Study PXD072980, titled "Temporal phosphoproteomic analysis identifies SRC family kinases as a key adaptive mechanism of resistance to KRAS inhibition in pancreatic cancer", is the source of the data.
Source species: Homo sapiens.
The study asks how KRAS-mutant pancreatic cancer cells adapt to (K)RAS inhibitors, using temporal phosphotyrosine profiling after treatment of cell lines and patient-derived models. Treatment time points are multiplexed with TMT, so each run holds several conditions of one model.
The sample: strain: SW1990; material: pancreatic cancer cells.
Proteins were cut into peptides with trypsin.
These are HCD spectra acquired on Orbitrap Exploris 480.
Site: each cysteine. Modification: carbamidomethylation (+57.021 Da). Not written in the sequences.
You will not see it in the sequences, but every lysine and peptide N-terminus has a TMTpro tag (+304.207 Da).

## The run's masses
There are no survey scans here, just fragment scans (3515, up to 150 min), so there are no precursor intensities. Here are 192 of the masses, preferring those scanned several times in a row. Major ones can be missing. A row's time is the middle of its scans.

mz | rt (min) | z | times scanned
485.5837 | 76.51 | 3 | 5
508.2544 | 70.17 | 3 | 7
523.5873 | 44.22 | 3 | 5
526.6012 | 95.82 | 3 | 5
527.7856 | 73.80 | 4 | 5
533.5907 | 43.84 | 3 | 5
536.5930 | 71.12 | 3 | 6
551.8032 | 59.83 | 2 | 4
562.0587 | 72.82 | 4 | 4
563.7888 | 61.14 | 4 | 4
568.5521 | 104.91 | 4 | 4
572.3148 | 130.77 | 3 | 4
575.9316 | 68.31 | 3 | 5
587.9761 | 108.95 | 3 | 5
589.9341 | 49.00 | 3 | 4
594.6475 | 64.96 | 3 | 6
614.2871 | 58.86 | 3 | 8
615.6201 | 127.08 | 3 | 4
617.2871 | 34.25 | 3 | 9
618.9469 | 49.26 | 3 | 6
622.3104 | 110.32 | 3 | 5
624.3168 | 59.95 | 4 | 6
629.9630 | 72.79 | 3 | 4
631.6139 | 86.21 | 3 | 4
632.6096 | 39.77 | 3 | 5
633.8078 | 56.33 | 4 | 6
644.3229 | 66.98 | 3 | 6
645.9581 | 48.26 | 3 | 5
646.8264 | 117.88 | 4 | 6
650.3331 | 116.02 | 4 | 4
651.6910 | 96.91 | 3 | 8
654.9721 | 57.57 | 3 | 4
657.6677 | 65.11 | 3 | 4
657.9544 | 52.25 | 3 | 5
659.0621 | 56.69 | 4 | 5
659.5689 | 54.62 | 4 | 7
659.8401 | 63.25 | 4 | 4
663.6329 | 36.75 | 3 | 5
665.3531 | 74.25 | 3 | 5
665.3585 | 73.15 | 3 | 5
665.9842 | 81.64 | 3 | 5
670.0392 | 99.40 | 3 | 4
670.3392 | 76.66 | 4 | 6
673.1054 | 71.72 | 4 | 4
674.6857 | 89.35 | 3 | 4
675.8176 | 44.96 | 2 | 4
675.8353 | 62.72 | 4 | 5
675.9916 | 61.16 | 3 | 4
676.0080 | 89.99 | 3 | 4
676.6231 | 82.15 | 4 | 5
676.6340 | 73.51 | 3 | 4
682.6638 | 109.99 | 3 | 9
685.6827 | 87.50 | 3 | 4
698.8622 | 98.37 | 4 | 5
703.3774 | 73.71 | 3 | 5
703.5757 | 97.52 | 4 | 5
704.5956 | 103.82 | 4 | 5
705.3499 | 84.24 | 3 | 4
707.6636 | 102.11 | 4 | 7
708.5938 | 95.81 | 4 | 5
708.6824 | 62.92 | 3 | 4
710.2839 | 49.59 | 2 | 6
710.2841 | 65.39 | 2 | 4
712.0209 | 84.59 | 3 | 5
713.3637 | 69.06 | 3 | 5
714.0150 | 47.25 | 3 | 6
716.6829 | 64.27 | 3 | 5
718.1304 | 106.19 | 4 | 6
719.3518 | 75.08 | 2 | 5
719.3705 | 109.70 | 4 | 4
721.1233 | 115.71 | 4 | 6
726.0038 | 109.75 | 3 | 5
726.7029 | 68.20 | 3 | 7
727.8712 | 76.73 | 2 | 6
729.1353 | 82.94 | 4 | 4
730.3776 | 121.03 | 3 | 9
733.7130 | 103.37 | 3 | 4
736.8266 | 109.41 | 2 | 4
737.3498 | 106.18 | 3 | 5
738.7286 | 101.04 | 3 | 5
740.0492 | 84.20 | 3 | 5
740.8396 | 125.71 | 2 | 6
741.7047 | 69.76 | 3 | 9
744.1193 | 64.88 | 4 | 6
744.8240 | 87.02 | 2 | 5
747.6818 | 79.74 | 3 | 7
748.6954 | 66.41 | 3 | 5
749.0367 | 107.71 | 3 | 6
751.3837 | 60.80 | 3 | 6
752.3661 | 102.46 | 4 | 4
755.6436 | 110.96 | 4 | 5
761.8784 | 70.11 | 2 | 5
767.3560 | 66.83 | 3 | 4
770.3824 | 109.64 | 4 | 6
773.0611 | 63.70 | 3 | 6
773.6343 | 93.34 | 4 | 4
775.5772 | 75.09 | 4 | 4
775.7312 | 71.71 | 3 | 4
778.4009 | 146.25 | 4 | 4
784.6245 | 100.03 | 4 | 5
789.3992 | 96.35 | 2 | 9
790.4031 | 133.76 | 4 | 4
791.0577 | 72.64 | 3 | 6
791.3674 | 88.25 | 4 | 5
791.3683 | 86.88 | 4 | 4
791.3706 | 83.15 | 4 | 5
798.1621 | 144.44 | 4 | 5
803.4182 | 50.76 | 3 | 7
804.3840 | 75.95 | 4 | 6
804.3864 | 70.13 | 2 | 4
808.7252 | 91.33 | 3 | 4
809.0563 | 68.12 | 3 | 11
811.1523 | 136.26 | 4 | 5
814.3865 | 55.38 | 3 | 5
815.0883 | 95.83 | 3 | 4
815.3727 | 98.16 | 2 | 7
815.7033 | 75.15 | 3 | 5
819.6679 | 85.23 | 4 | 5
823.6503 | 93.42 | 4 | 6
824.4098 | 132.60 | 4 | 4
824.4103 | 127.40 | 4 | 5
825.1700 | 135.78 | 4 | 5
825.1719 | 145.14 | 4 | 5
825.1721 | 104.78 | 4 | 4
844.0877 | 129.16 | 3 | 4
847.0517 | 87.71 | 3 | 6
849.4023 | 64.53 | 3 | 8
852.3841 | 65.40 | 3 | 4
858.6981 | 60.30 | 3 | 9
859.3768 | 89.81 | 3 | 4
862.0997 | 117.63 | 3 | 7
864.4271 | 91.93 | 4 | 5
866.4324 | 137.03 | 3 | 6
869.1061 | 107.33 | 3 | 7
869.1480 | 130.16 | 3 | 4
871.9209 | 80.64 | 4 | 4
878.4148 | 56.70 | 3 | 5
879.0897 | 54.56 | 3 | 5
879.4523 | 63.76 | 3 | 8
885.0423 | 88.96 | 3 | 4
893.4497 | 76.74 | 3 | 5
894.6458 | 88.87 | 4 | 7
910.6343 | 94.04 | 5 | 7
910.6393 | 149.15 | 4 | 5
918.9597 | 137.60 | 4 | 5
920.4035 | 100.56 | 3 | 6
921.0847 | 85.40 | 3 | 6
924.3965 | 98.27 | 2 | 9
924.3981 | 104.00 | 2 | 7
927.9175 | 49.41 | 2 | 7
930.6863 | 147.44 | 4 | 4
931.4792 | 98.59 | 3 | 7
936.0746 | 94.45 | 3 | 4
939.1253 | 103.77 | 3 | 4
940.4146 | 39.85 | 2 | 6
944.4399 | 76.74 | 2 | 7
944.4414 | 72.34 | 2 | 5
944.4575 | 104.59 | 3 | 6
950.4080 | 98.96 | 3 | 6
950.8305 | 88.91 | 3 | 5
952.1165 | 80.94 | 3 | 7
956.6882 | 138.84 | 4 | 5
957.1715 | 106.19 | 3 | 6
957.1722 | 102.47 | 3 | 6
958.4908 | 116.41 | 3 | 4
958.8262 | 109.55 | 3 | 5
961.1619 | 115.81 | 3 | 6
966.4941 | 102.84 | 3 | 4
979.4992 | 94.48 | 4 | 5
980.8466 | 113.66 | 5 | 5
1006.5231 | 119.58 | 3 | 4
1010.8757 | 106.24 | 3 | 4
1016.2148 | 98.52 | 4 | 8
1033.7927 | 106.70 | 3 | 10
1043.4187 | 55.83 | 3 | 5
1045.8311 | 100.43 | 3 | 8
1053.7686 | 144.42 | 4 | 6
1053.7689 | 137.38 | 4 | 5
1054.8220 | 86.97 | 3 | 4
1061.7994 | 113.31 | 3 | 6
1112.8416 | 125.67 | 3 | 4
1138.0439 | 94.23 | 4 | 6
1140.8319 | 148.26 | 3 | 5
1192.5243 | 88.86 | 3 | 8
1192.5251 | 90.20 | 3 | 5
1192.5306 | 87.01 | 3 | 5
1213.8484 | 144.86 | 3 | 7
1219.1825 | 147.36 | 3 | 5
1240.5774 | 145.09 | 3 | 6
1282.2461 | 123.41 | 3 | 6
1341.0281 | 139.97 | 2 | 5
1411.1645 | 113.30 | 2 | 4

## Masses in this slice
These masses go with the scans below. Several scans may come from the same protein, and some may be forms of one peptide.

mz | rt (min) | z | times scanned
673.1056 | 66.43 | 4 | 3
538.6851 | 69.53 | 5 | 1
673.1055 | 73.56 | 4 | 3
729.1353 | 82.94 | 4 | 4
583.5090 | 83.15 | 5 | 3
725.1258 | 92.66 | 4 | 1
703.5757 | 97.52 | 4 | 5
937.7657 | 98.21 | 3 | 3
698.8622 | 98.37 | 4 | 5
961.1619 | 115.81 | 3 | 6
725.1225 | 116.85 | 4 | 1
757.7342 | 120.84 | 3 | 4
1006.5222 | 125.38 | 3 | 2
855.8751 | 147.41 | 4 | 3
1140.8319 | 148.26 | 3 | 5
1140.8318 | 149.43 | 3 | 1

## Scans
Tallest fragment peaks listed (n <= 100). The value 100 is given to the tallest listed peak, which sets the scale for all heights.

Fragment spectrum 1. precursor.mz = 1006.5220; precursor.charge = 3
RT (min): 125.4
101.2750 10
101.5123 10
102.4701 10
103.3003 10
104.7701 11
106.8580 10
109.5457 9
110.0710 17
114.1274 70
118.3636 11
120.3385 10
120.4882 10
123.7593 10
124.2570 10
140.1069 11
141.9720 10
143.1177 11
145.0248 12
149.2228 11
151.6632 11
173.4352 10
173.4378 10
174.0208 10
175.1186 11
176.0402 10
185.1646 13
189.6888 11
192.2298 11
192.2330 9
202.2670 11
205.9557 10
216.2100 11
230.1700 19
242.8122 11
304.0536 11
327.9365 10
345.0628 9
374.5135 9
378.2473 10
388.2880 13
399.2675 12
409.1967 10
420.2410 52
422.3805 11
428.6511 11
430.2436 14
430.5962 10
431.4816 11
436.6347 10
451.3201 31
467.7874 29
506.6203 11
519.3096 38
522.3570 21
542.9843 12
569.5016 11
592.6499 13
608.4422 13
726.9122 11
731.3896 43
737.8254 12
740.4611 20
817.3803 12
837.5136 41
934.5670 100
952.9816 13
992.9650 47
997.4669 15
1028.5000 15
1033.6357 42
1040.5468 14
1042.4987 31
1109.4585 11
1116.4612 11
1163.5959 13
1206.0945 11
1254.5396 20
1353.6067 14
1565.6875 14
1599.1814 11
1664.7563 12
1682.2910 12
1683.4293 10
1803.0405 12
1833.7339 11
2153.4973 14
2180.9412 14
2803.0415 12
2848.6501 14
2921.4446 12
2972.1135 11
Match: DVPDGPLLREETY(ph)DVPPAFAK
Confidence in the match: fairly confident, 85%
Source protein: Breast cancer anti-estrogen resistance protein 1 (BCAR1, P56945)
Ion assignments: y1 at 451.3201, y2 at 522.3570, y4 at 740.4611, y5 at 837.5136, y6 at 934.5670, y6 2+ at 467.7874, y7 at 1033.6357, b1 at 420.2410, b2 at 519.3096, b4 at 731.3896, b14 2+ at 992.9650, b15 2+ at 1042.4987

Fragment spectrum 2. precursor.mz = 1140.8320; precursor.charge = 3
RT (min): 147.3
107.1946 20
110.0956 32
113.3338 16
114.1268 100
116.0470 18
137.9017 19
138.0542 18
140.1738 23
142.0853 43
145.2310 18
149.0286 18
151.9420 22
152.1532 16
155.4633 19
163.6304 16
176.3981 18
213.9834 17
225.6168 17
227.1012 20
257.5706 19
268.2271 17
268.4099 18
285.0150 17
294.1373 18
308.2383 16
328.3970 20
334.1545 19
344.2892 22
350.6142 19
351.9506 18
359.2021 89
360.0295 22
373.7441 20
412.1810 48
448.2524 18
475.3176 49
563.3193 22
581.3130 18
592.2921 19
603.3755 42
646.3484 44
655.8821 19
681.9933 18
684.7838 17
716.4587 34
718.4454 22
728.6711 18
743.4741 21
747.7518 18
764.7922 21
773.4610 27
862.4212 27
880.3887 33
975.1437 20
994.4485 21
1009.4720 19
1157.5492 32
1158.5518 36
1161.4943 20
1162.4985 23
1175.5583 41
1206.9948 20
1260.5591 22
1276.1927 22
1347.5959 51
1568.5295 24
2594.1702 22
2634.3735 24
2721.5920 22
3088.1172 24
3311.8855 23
Match: GIQLY(ph)DTPYEPEGQSVDS(ph)DSESTVSPR
Confidence in the match: fairly confident, 90%
Source protein: SH2 domain-containing adapter protein B (SHB, Q15464)
Ion assignments: y3 at 359.2021, y6 at 646.3484, y8 at 862.4212, b2 at 475.3176, b3 at 603.3755, b4 at 716.4587, b7 at 1175.5583, y11-H3PO4 at 1161.4943, y12-H3PO4 at 1260.5591, y13-H3PO4 at 1347.5959, b7-H2O at 1157.5492, internal PEGQ at 412.1810, b7-H2O 13C at 1158.5518, y11-H3PO4 13C at 1162.4985

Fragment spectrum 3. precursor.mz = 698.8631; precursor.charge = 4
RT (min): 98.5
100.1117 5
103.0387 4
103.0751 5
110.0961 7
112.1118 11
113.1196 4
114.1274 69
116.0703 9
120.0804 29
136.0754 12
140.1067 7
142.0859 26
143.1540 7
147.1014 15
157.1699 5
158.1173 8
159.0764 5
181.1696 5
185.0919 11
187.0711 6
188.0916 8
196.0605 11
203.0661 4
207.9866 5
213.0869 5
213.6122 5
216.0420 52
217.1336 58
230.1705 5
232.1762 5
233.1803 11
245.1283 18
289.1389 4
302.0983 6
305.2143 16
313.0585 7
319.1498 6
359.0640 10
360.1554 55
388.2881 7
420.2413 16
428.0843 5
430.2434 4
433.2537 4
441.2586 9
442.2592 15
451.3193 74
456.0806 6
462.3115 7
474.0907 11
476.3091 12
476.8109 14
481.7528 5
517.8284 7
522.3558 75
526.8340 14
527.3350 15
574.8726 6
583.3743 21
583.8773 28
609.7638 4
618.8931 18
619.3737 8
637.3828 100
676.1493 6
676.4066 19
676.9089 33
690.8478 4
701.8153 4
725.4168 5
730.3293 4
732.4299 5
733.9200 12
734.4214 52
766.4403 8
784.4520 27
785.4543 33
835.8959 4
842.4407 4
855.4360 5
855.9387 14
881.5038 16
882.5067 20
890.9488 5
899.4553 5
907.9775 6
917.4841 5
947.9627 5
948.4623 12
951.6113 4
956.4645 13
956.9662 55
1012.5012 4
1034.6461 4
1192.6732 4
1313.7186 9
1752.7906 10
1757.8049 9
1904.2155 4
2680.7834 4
Match: DKVTIADDY(ph)SDPFDAK
Confidence in the match: confident, 98%
Source protein: SH2 domain-containing adapter protein B (SHB, Q15464)
Ion assignments: y1 at 451.3193, y2 at 522.3558, y3 at 637.3828, y4 at 784.4520, y5 at 881.5038, y5 2+ at 441.2586, b1 at 420.2413, b3 at 951.6113, b3 2+ at 476.3091, b4 2+ at 526.8340, b5 2+ at 583.3743, b6 2+ at 618.8931, b7 2+ at 676.4066, b8 2+ at 733.9200, b9 2+ at 855.4360, b11 2+ at 956.4645, y3-H2O at 619.3737, y4-H2O at 766.4403, b4-H2O at 1034.6461, b4-H2O 2+ at 517.8284, internal ADD at 302.0983, internal DPF at 360.1554, internal DDY(ph) at 474.0907, immonium F at 120.0804, immonium Y at 136.0754, immonium Y(ph) at 216.0420, intact tag at 305.2143, b3 2+ 13C at 476.8109, b4 2+ 13C at 527.3350, b5 2+ 13C at 583.8773

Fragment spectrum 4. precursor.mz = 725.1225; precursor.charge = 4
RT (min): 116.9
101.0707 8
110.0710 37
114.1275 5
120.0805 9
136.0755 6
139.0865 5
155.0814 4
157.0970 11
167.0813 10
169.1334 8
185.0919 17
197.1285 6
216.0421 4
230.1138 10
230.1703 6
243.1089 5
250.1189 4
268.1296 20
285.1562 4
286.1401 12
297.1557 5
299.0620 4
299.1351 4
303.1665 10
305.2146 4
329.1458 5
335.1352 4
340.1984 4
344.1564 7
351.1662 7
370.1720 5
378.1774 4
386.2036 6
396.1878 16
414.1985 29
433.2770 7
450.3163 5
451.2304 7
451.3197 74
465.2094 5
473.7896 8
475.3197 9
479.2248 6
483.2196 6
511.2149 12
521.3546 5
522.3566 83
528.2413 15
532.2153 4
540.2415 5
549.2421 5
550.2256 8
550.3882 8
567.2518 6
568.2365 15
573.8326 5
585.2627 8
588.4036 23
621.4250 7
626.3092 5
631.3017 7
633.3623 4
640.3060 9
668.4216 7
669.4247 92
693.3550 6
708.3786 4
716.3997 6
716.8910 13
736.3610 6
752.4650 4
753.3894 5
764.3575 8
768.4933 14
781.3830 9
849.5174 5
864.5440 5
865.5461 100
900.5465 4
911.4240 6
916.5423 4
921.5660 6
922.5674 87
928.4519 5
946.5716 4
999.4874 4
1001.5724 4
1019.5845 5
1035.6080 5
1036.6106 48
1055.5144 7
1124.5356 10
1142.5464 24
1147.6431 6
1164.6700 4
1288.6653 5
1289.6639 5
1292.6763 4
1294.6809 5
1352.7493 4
Match: GLLP(ox)SQYGQEVY(ph)DTPPMAVK
Confidence in the match: leaning, 75%
Runners-up: GLLPSQY(ph)GQEVYDTPPM(ox)AVK [doubtful, 10%]
Positional isomers that this scan does not fully resolve.
Source protein: Breast cancer anti-estrogen resistance protein 1 (BCAR1, P56945)
Ion assignments for the leading candidate: y1 at 451.3197, y2 at 550.3882, y3 at 621.4250, y4 at 752.4650, y5 at 849.5174, y6 at 946.5716, y6 2+ at 473.7896, b2 at 475.3197, b3 at 588.4036, b6 at 916.5423, immonium Q at 101.0707, immonium Y at 136.0755, immonium Y(ph) at 216.0421, intact tag at 305.2146

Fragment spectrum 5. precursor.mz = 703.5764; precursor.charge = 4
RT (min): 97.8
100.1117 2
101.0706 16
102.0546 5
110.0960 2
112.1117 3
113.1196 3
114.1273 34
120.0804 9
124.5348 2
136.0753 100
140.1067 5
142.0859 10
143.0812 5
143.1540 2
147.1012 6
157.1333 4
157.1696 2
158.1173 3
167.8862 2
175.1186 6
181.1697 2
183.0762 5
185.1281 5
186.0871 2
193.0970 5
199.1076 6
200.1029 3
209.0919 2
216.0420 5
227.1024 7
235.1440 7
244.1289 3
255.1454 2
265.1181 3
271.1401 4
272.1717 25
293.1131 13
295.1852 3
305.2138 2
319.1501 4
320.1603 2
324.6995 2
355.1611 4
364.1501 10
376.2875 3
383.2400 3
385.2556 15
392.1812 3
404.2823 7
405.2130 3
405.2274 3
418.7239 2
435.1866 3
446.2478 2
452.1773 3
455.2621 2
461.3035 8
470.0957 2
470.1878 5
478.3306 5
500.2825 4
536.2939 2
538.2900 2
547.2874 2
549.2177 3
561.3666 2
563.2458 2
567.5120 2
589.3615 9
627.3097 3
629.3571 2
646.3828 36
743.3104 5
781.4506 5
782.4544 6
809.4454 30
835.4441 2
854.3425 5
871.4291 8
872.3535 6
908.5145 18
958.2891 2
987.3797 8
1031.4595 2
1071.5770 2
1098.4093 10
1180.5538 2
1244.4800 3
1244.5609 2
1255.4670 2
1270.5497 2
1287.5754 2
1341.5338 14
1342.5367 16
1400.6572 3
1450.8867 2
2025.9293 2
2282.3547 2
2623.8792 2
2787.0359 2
Match: VGQGYVYEAAQPEQDEY(ph)DIPR
Confidence in the match: confident, 99%
Source protein: Breast cancer anti-estrogen resistance protein 1 (BCAR1, P56945)
Ion assignments: y1 at 175.1186, y2 at 272.1717, y3 at 385.2556, y4 at 500.2825, y5 at 743.3104, y6 at 872.3535, y7 at 987.3797, y9 at 1244.4800, y10 at 1341.5338, b1 at 404.2823, b2 at 461.3035, b3 at 589.3615, b4 at 646.3828, b5 at 809.4454, b6 at 908.5145, b7 at 1071.5770, y2-NH3 at 255.1454, y6-H2O at 854.3425, y8-NH3 at 1098.4093, y8-H2O 2+ at 549.2177, b4-NH3 at 629.3571, a1 at 376.2875, a3 at 561.3666, a5 at 781.4506, internal AA at 143.0812, internal GQ at 186.0871, internal PE-CO at 199.1076, internal AQ at 200.1029, internal PE-H2O at 209.0919, internal PE at 227.1024, internal YE-CO at 265.1181, internal AAQ at 271.1401, internal YE at 293.1131, internal GYV at 320.1603, internal QPE at 355.1611, internal YEA at 364.1501, internal VYE at 392.1812, internal YEAA at 435.1866, internal PEQD at 470.1878, immonium Q at 101.0706, immonium E at 102.0546, immonium Y at 136.0753, immonium Y(ph) at 216.0420, intact tag at 305.2138, y10 13C at 1342.5367

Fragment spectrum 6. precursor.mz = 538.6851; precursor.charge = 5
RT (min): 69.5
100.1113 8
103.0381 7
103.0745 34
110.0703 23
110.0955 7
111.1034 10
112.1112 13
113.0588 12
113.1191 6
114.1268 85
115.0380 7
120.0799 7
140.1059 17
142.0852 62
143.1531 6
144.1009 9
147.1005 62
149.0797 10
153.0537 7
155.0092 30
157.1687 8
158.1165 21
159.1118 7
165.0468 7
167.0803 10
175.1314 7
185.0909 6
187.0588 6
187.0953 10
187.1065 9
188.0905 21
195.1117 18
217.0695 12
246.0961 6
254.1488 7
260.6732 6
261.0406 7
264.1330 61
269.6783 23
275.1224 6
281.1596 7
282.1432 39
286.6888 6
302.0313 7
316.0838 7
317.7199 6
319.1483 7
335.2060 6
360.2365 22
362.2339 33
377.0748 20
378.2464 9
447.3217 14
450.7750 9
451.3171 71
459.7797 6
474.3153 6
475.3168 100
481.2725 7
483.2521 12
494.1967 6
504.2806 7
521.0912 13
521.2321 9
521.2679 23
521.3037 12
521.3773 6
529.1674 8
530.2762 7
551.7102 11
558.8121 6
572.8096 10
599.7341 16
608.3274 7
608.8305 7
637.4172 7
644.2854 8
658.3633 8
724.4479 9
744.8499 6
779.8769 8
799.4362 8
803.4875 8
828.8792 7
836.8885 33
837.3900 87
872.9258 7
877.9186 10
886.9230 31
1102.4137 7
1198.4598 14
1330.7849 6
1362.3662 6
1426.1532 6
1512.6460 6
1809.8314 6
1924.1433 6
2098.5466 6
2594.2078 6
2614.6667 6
Match: GLPPSNHHAVY(ph)DVPPSVSK
Confidence in the match: confident, 99%
Source protein: Breast cancer anti-estrogen resistance protein 1 (BCAR1, P56945)
Ion assignments: y1 at 451.3171, y2 2+ at 269.6783, y3 at 637.4172, y4 at 724.4479, y6 2+ at 459.7797, b1 at 362.2339, b2 at 475.3168, b7 2+ at 504.2806, b8 2+ at 572.8096, b9 2+ at 608.3274, b12 2+ at 836.8885, y2-H2O 2+ at 260.6732, y5-H2O at 803.4875, y6-H2O 2+ at 450.7750, a2 at 447.3217, internal PPS-H2O at 264.1330, internal PPS at 282.1432, internal AVY(ph)D at 529.1674, internal PSNHHA at 644.2854, immonium H at 110.0703, b9 2+ 13C at 608.8305

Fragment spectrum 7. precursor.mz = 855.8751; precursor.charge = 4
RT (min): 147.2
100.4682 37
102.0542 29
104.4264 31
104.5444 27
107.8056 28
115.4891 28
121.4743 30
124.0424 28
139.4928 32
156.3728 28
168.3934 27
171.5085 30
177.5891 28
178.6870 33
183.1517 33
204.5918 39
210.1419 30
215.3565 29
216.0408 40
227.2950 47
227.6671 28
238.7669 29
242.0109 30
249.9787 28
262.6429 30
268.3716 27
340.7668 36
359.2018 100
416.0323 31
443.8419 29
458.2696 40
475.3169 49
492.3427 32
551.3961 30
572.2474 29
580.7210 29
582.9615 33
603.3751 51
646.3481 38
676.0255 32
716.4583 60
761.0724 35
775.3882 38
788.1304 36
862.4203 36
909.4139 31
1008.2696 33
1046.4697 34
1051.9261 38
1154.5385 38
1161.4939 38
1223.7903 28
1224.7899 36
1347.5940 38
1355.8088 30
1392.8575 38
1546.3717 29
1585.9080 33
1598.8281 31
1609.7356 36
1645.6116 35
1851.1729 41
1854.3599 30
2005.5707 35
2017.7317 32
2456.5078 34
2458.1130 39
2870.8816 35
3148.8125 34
Match: GIQLYDT(ph)PYEPEGQSVDS(ph)DSESTVSPR
Confidence in the match: tentative, 45%
Runners-up: GIQLY(ph)DTPYEPEGQSVDS(ph)DSESTVSPR [doubtful, 35%]; GIQLYDTPY(ph)EPEGQSVDS(ph)DSESTVSPR [doubtful, 5%]
Positional isomers that this scan does not fully resolve.
Source protein: SH2 domain-containing adapter protein B (SHB, Q15464)
Ion assignments for the leading candidate: y3 at 359.2018, y4 at 458.2696, y6 at 646.3481, y7 at 775.3882, y8 at 862.4203, b2 at 475.3169, b3 at 603.3751, b4 at 716.4583, y10-H3PO4 at 1046.4697, y11-H3PO4 at 1161.4939, y13-H3PO4 at 1347.5940, immonium E at 102.0542

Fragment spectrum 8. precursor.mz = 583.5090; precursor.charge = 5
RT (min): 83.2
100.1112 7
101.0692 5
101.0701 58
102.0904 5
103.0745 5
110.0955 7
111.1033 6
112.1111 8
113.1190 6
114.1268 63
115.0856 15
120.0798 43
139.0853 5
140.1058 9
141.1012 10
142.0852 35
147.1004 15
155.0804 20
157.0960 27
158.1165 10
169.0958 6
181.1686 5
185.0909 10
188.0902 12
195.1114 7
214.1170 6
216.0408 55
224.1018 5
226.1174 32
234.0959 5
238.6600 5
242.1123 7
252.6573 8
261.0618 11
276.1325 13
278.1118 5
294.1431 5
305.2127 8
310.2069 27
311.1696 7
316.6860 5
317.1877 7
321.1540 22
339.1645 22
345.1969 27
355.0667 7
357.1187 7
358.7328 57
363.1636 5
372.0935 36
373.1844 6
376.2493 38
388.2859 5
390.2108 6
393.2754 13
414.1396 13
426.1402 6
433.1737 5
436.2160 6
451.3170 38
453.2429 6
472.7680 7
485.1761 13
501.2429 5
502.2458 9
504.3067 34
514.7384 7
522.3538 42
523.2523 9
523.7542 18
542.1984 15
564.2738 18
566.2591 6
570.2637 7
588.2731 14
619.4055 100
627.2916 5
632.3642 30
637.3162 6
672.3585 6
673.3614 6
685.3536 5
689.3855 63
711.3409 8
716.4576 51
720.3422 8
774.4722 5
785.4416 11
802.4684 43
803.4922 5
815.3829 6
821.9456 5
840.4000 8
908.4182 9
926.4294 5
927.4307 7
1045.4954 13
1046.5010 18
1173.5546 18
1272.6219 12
Match: AQQGLY(ph)QVPGPSPQFQSPPAK
Confidence in the match: confident, 99%
Source protein: Breast cancer anti-estrogen resistance protein 1 (BCAR1, P56945)
Ion assignments: y1 at 451.3170, y2 at 522.3538, y3 at 619.4055, y3 2+ at 310.2069, y4 at 716.4576, y4 2+ at 358.7328, y5 at 803.4922, b1 at 376.2493, b2 at 504.3067, b3 at 632.3642, b4 at 689.3855, b5 at 802.4684, b6 at 1045.4954, b7 at 1173.5546, b8 at 1272.6219, b4-NH3 at 672.3585, b5-NH3 at 785.4416, a5 at 774.4722, internal GPS-H2O at 224.1018, internal GPS at 242.1123, internal PGPS at 339.1645, internal FQS at 363.1636, internal PQF at 373.1844, internal GLY(ph) at 414.1396, internal PGPSP at 436.2160, internal LY(ph)Q at 485.1761, internal PQFQ at 501.2429, internal QGLY(ph) at 542.1984, internal PGPSPQ at 564.2738, internal PQFQS at 588.2731, immonium Q at 101.0701, immonium F at 120.0798, immonium Y(ph) at 216.0408, intact tag at 305.2127

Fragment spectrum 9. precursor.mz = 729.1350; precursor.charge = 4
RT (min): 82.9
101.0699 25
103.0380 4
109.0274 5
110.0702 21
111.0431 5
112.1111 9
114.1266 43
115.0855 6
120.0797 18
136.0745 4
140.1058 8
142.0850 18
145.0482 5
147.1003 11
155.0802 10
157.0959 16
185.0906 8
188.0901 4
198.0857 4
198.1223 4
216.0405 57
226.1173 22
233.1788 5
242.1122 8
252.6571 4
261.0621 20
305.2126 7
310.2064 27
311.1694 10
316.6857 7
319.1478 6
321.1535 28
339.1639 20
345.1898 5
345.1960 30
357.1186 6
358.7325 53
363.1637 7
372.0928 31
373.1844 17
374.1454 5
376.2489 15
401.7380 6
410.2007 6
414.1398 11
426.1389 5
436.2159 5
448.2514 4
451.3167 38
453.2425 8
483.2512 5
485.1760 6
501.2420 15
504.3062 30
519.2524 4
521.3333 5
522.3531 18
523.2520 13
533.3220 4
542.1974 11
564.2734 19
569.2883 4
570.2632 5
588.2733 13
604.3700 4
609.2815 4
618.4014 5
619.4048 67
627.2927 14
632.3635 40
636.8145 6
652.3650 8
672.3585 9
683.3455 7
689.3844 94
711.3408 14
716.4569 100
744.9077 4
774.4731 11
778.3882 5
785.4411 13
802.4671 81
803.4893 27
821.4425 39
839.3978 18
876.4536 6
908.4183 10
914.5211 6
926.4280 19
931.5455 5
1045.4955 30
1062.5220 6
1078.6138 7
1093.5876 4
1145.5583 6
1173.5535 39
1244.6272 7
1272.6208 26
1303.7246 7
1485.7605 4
Same neutral mass as scan 8, at another charge and at about the same time. Recurring here: that scan's b8, y1, y2, y3, y3 2+, y4, y4 2+ and y5.
Match: AQQGLY(ph)QVPGPSPQFQSPPAK
Confidence in the match: confident, 99%
Source protein: Breast cancer anti-estrogen resistance protein 1 (BCAR1, P56945)
Ion assignments: y1 at 451.3167, y2 at 522.3531, y3 at 619.4048, y3 2+ at 310.2064, y4 at 716.4569, y4 2+ at 358.7325, y5 at 803.4893, y6 at 931.5455, y7 at 1078.6138, y9 at 1303.7246, y9 2+ at 652.3650, y13 2+ at 821.4425, b1 at 376.2489, b2 at 504.3062, b3 at 632.3635, b4 at 689.3844, b5 at 802.4671, b6 at 1045.4955, b7 at 1173.5535, b8 at 1272.6208, y6-NH3 at 914.5211, b4-NH3 at 672.3585, b5-NH3 at 785.4411, a3 at 604.3700, a5 at 774.4731, a7 at 1145.5583, a8 at 1244.6272, internal PG at 155.0802, internal PS-CO at 157.0959, internal PS at 185.0906, internal PQ-CO at 198.1223, internal PQ at 226.1173, internal GPS at 242.1122, internal PGPS at 339.1639, internal LY(ph) at 357.1186, internal FQS at 363.1637, internal Y(ph)Q at 372.0928, internal PQF at 373.1844, internal PSPQ at 410.2007, internal GLY(ph) at 414.1398, internal PGPSP at 436.2159, internal LY(ph)Q at 485.1760, internal PQFQ at 501.2420, internal QGLY(ph) at 542.1974, internal PGPSPQ at 564.2734, internal PQFQS at 588.2733, immonium Q at 101.0699, immonium F at 120.0797, immonium Y at 136.0745, immonium Y(ph) at 216.0405, intact tag at 305.2126

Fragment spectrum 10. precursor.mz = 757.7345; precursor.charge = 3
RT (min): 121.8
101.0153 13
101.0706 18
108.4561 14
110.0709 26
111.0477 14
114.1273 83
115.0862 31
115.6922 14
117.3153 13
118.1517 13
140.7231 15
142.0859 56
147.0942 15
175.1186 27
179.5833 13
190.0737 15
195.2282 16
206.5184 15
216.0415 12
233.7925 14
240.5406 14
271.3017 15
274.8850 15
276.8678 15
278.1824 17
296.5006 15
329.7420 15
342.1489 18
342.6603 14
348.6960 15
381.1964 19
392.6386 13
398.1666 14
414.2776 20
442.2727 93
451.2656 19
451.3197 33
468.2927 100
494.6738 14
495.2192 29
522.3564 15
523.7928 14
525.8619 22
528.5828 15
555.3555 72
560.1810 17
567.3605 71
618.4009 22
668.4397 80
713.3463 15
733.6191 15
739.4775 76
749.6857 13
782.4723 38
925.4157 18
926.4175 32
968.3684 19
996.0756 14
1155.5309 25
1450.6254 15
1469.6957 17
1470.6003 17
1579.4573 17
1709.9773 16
Match: HLLAPGPQDIY(ph)DVPPVR
Confidence in the match: confident, 99%
Source protein: Breast cancer anti-estrogen resistance protein 1 (BCAR1, P56945)
Ion assignments: y1 at 175.1186, y4 at 468.2927, y5 at 567.3605, y7 at 925.4157, b1 at 442.2727, b2 at 555.3555, b2 2+ at 278.1824, b3 at 668.4397, b4 at 739.4775, y4-NH3 at 451.2656, a1 at 414.2776, internal GPQD at 398.1666, internal PGPQD at 495.2192, immonium Q at 101.0706, immonium H at 110.0709, immonium Y(ph) at 216.0415

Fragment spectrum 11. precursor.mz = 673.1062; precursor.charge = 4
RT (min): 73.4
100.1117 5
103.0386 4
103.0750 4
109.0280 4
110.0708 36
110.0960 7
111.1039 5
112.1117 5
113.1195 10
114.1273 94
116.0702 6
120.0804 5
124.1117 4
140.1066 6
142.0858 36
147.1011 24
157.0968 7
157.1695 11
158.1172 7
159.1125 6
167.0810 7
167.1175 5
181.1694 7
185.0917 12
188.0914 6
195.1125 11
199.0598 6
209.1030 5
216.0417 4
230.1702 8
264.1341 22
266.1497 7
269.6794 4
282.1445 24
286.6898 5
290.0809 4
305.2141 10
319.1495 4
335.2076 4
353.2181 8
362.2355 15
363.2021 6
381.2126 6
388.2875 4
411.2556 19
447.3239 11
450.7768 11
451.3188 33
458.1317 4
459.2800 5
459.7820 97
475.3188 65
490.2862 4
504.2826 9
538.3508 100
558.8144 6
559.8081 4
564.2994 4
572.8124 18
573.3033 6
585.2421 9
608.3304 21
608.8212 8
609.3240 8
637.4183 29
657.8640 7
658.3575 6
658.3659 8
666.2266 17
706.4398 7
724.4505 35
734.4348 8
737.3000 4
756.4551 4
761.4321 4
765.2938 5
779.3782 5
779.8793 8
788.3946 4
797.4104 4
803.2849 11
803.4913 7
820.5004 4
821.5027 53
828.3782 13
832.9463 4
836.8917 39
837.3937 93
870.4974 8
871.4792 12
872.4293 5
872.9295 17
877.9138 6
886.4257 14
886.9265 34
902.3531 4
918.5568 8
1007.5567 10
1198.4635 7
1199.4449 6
The same neutral mass as scan 6, in a different charge state, but 4 min later. Recurring here: that scan's b8 2+, b9 2+, b12 2+, y1, y2 2+, y3, y4 and y6 2+.
Match: GLPPSNHHAVY(ph)DVPPSVSK
Confidence in the match: confident, 99%
Source protein: Breast cancer anti-estrogen resistance protein 1 (BCAR1, P56945)
Ion assignments: y1 at 451.3188, y2 at 538.3508, y2 2+ at 269.6794, y3 at 637.4183, y4 at 724.4505, y5 at 821.5027, y5 2+ at 411.2556, y6 at 918.5568, y6 2+ at 459.7820, b1 at 362.2355, b2 at 475.3188, b5 at 756.4551, b6 at 870.4974, b7 at 1007.5567, b7 2+ at 504.2826, b8 2+ at 572.8124, b9 2+ at 608.3304, b10 2+ at 657.8640, b11 2+ at 779.3782, b12 2+ at 836.8917, b13 2+ at 886.4257, y4-H2O at 706.4398, y5-H2O at 803.4913, y6-H2O 2+ at 450.7768, b8-NH3 2+ at 564.2994, b12-NH3 2+ at 828.3782, b13-NH3 2+ at 877.9138, a2 at 447.3239, internal PS-CO at 157.0968, internal PS-H2O at 167.0810, internal PP-CO at 167.1175, internal PS at 185.0917, internal PP at 195.1125, internal HA at 209.1030, internal PPS-H2O at 264.1341, internal PPS at 282.1445, internal VPPS at 381.2126, internal VY(ph)D at 458.1317, immonium H at 110.0708, immonium Y(ph) at 216.0417, intact tag at 305.2141, b10 2+ 13C at 658.3659, b11 2+ 13C at 779.8793

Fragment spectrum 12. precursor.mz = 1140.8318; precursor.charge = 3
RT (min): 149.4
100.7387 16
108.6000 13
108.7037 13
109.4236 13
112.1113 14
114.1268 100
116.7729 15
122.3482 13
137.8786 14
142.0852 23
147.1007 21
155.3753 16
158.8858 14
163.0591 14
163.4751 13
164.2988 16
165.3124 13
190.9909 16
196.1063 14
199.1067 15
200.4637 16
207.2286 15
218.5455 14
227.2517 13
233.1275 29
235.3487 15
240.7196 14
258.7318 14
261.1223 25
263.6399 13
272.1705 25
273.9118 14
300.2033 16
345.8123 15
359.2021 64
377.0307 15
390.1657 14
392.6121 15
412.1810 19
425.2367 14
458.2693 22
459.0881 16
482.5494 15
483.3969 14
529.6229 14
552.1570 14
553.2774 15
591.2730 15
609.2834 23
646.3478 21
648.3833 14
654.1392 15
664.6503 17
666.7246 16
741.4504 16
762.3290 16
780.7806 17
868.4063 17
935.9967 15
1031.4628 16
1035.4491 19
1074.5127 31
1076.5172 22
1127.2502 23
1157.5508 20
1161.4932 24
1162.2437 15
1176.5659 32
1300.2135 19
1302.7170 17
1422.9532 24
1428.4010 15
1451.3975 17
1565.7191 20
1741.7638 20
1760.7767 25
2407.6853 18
Match: GIQLY(ph)DTPY(ph)EPEGQSVDSDSESTVSPR
Confidence in the match: doubtful, 20%
Runners-up: GIQLY(ph)DT(ph)PYEPEGQSVDSDSESTVSPR [doubtful, 20%]; GIQLY(ph)DTPYEPEGQSVDS(ph)DSESTVSPR [doubtful, 10%]; GIQLY(ph)DTPYEPEGQSVDSDS(ph)ESTVSPR [doubtful, 5%]
Positional isomers that this scan does not fully resolve.
Source protein: SH2 domain-containing adapter protein B (SHB, Q15464), if the peptide is right
Ion assignments for the leading candidate: y2 at 272.1705, y3 at 359.2021, y4 at 458.2693, y6 at 646.3478, b6 at 1074.5127, y11-H2O at 1161.4932, b7-H2O at 1157.5508

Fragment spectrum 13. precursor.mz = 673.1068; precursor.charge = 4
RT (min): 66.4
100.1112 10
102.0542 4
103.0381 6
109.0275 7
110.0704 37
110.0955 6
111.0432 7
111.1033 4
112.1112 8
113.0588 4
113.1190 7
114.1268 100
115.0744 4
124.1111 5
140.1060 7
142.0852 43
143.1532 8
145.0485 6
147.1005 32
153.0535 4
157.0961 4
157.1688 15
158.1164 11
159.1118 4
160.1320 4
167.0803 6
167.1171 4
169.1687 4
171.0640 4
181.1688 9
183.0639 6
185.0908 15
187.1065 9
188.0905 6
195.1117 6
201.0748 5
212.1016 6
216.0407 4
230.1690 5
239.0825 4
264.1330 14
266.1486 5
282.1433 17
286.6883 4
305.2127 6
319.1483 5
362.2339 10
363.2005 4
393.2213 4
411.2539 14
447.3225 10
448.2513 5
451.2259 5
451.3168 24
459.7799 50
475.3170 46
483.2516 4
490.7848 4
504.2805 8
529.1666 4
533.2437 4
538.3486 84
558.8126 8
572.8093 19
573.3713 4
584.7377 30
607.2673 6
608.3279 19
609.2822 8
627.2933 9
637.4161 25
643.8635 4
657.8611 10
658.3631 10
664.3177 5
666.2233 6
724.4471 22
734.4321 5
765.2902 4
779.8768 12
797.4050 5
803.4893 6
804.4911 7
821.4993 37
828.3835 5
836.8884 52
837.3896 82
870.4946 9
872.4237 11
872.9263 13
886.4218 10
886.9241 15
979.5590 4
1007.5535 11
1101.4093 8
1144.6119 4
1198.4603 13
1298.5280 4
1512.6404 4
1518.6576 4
Same precursor as scan 11, but 7 min earlier. Shared peaks include that scan's b13 2+, y1, y2, y3, y4, y5, y5 2+ and y6 2+.
Match: GLPPSNHHAVY(ph)DVPPSVSK
Confidence in the match: confident, 99%
Source protein: Breast cancer anti-estrogen resistance protein 1 (BCAR1, P56945)
Ion assignments: y1 at 451.3168, y2 at 538.3486, y3 at 637.4161, y4 at 724.4471, y5 at 821.4993, y5 2+ at 411.2539, y6 2+ at 459.7799, b1 at 362.2339, b2 at 475.3170, b6 at 870.4946, b7 at 1007.5535, b7 2+ at 504.2805, b8 at 1144.6119, b8 2+ at 572.8093, b9 2+ at 608.3279, b10 2+ at 657.8611, b12 2+ at 836.8884, b13 2+ at 886.4218, y5-H2O at 803.4893, b12-NH3 2+ at 828.3835, a2 at 447.3225, a7 at 979.5590, internal PS-CO at 157.0961, internal SV-CO at 159.1118, internal PS-H2O at 167.0803, internal PP-CO at 167.1171, internal PS at 185.0908, internal SV at 187.1065, internal PP at 195.1117, internal PPS-H2O at 264.1330, internal PPS at 282.1433, internal AVY(ph)D at 529.1666, internal PPSNH at 533.2437, immonium H at 110.0704, immonium Y(ph) at 216.0407, intact tag at 305.2127, b10 2+ 13C at 658.3631, b12 2+ 13C at 837.3896, b13 2+ 13C at 886.9241

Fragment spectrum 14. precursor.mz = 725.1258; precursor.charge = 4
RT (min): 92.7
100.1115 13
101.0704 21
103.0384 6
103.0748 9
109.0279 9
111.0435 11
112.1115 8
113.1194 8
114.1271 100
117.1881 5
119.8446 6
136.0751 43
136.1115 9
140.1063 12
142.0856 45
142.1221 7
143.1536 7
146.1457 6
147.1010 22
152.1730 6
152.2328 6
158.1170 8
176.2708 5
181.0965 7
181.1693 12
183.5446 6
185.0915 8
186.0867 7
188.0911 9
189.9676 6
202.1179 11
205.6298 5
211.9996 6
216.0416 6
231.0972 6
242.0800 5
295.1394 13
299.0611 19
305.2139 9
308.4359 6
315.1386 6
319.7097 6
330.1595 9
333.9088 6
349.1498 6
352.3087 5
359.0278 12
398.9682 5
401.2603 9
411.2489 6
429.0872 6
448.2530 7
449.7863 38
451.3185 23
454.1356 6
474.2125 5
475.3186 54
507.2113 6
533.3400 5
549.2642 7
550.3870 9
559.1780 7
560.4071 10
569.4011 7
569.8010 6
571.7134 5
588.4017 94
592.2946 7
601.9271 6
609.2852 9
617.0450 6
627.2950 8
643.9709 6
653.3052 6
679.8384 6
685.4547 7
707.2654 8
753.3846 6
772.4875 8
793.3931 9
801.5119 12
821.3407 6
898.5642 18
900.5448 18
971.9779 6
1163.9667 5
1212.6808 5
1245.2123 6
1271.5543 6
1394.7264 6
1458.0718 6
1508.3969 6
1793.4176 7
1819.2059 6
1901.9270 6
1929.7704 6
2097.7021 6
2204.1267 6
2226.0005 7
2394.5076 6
Match: GLLPSQY(ph)GQEVYDTPPM(ox)AVK
Confidence in the match: tentative, 55%
Runners-up: GLLPSQYGQEVY(ph)DTPPM(ox)AVK [doubtful, 25%]; GLLPSQYGQEVYDT(ph)PPM(ox)AVK [doubtful, 5%]
Positional isomers that this scan does not fully resolve.
Source protein: Breast cancer anti-estrogen resistance protein 1 (BCAR1, P56945)
Ion assignments for the leading candidate: y1 at 451.3185, y2 at 550.3870, b2 at 475.3186, b3 at 588.4017, b4 at 685.4547, b5 at 772.4875, b6 at 900.5448, y5-CH4SO at 801.5119, y6-CH4SO at 898.5642, a3 at 560.4071, immonium Q at 101.0704, immonium Y at 136.0751, immonium Y(ph) at 216.0416, intact tag at 305.2139

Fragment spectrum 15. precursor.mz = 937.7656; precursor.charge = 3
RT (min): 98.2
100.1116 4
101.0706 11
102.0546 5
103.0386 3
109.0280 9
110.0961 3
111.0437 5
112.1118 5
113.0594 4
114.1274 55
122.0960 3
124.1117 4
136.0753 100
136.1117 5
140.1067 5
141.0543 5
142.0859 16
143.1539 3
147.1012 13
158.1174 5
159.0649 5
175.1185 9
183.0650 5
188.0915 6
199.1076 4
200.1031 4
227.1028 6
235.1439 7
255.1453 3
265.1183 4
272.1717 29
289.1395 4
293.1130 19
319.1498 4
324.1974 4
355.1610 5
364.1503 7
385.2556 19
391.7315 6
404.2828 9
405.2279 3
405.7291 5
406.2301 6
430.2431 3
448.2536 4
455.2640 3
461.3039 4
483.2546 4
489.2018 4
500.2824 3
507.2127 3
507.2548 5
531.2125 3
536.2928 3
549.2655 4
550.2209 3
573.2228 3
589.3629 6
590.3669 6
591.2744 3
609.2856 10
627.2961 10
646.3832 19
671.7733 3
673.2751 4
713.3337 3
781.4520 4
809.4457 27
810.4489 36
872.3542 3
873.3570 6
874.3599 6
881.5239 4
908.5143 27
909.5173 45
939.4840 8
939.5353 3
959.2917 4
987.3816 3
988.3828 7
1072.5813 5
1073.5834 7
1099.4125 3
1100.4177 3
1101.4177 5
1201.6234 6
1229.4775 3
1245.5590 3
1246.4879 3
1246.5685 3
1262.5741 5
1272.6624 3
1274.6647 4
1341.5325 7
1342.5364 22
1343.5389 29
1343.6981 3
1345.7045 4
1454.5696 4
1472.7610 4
The same neutral mass as scan 5, in a different charge state and at about the same time. Recurring here: scan 5's b6, y1, y2, y3, y4, y6, y7 and y10.
Match: VGQGYVYEAAQPEQDEY(ph)DIPR
Confidence in the match: confident, 99%
Source protein: Breast cancer anti-estrogen resistance protein 1 (BCAR1, P56945)
Ion assignments: y1 at 175.1185, y2 at 272.1717, y3 at 385.2556, y4 at 500.2824, y6 at 872.3542, y7 at 987.3816, y10 at 1341.5325, b1 at 404.2828, b2 at 461.3039, b3 at 589.3629, b4 at 646.3832, b5 at 809.4457, b6 at 908.5143, y2-NH3 at 255.1453, y4-NH3 at 483.2546, a5 at 781.4520, internal QPE at 355.1610, internal YEA at 364.1503, immonium Q at 101.0706, immonium E at 102.0546, immonium Y at 136.0753

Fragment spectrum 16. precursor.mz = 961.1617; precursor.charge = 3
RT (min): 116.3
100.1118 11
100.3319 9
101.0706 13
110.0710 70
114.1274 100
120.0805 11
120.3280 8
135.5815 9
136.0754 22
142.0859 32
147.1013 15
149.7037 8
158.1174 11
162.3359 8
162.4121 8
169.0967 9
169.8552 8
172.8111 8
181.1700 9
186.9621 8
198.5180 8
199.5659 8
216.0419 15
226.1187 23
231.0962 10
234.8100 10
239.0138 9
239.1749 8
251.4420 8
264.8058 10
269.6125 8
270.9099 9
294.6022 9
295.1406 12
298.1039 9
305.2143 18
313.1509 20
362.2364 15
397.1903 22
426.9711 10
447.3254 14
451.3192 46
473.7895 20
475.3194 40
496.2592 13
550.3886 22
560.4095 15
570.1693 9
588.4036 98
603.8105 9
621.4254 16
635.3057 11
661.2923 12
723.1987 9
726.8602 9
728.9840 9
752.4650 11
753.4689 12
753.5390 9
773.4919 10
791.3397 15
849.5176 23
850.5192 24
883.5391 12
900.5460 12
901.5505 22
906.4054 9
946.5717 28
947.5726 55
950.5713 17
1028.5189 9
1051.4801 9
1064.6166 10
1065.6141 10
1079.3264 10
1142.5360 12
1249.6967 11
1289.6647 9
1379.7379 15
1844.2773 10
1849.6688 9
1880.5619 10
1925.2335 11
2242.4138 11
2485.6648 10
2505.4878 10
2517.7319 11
Match: GLLPSQY(ph)GQEVYDTPPMAVK
Confidence in the match: leaning, 75%
Runners-up: GLLPSQYGQEVYDT(ph)PPMAVK [doubtful, 10%]; GLLPSQYGQEVY(ph)DTPPMAVK [doubtful, 10%]
Positional isomers that this scan does not fully resolve.
Source protein: Breast cancer anti-estrogen resistance protein 1 (BCAR1, P56945)
Ion assignments for the leading candidate: y1 at 451.3192, y2 at 550.3886, y3 at 621.4254, y4 at 752.4650, y5 at 849.5176, y6 at 946.5717, y6 2+ at 473.7895, b1 at 362.2364, b2 at 475.3194, b3 at 588.4036, b6 at 900.5460, a2 at 447.3254, a3 at 560.4095, internal PSQ-H2O at 295.1406, internal PSQ at 313.1509, internal PPMA at 397.1903, internal PPMAV at 496.2592, immonium Q at 101.0706, immonium Y at 136.0754, immonium Y(ph) at 216.0419, intact tag at 305.2143, y5 13C at 850.5192

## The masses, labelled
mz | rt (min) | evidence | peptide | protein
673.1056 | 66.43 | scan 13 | GLPPSNHHAVY(ph)DVPPSVSK | BCAR1
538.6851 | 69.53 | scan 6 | GLPPSNHHAVY(ph)DVPPSVSK | BCAR1
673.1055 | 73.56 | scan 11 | GLPPSNHHAVY(ph)DVPPSVSK | BCAR1
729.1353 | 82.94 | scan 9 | AQQGLY(ph)QVPGPSPQFQSPPAK | BCAR1
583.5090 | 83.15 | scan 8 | AQQGLY(ph)QVPGPSPQFQSPPAK | BCAR1
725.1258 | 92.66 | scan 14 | GLLPSQY(ph)GQEVYDTPPM(ox)AVK (site uncertain) | BCAR1
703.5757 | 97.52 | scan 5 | VGQGYVYEAAQPEQDEY(ph)DIPR | BCAR1
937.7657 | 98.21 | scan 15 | VGQGYVYEAAQPEQDEY(ph)DIPR | BCAR1
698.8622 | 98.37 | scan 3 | DKVTIADDY(ph)SDPFDAK | SHB
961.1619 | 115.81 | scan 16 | GLLPSQY(ph)GQEVYDTPPMAVK (site uncertain) | BCAR1
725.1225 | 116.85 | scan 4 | GLLP(ox)SQYGQEVY(ph)DTPPMAVK (site uncertain) | BCAR1
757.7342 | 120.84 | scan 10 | HLLAPGPQDIY(ph)DVPPVR | BCAR1
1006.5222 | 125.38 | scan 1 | DVPDGPLLREETY(ph)DVPPAFAK | BCAR1
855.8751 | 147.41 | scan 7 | GIQLYDT(ph)PYEPEGQSVDS(ph)DSESTVSPR (site uncertain) | SHB
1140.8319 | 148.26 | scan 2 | GIQLY(ph)DTPYEPEGQSVDS(ph)DSESTVSPR | SHB
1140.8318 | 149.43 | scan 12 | GIQLY(ph)DTPY(ph)EPEGQSVDSDSESTVSPR (only a guess) | SHB, if the peptide is right

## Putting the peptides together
- Scans 1, 4, 5, 6, 8, 9, 10, 11, 13, 14, 15 and 16: 6 peptides of Breast cancer anti-estrogen resistance protein 1 (BCAR1, P56945). These scans cover residues 123-143, 218-275 and 296-335 of its 870 residues.
- Scans 2, 3 and 7: 2 peptides of SH2 domain-containing adapter protein B (SHB, Q15464). These scans cover residues 238-253 and 293-319 of its 509 residues. Scan 12 may belong here too.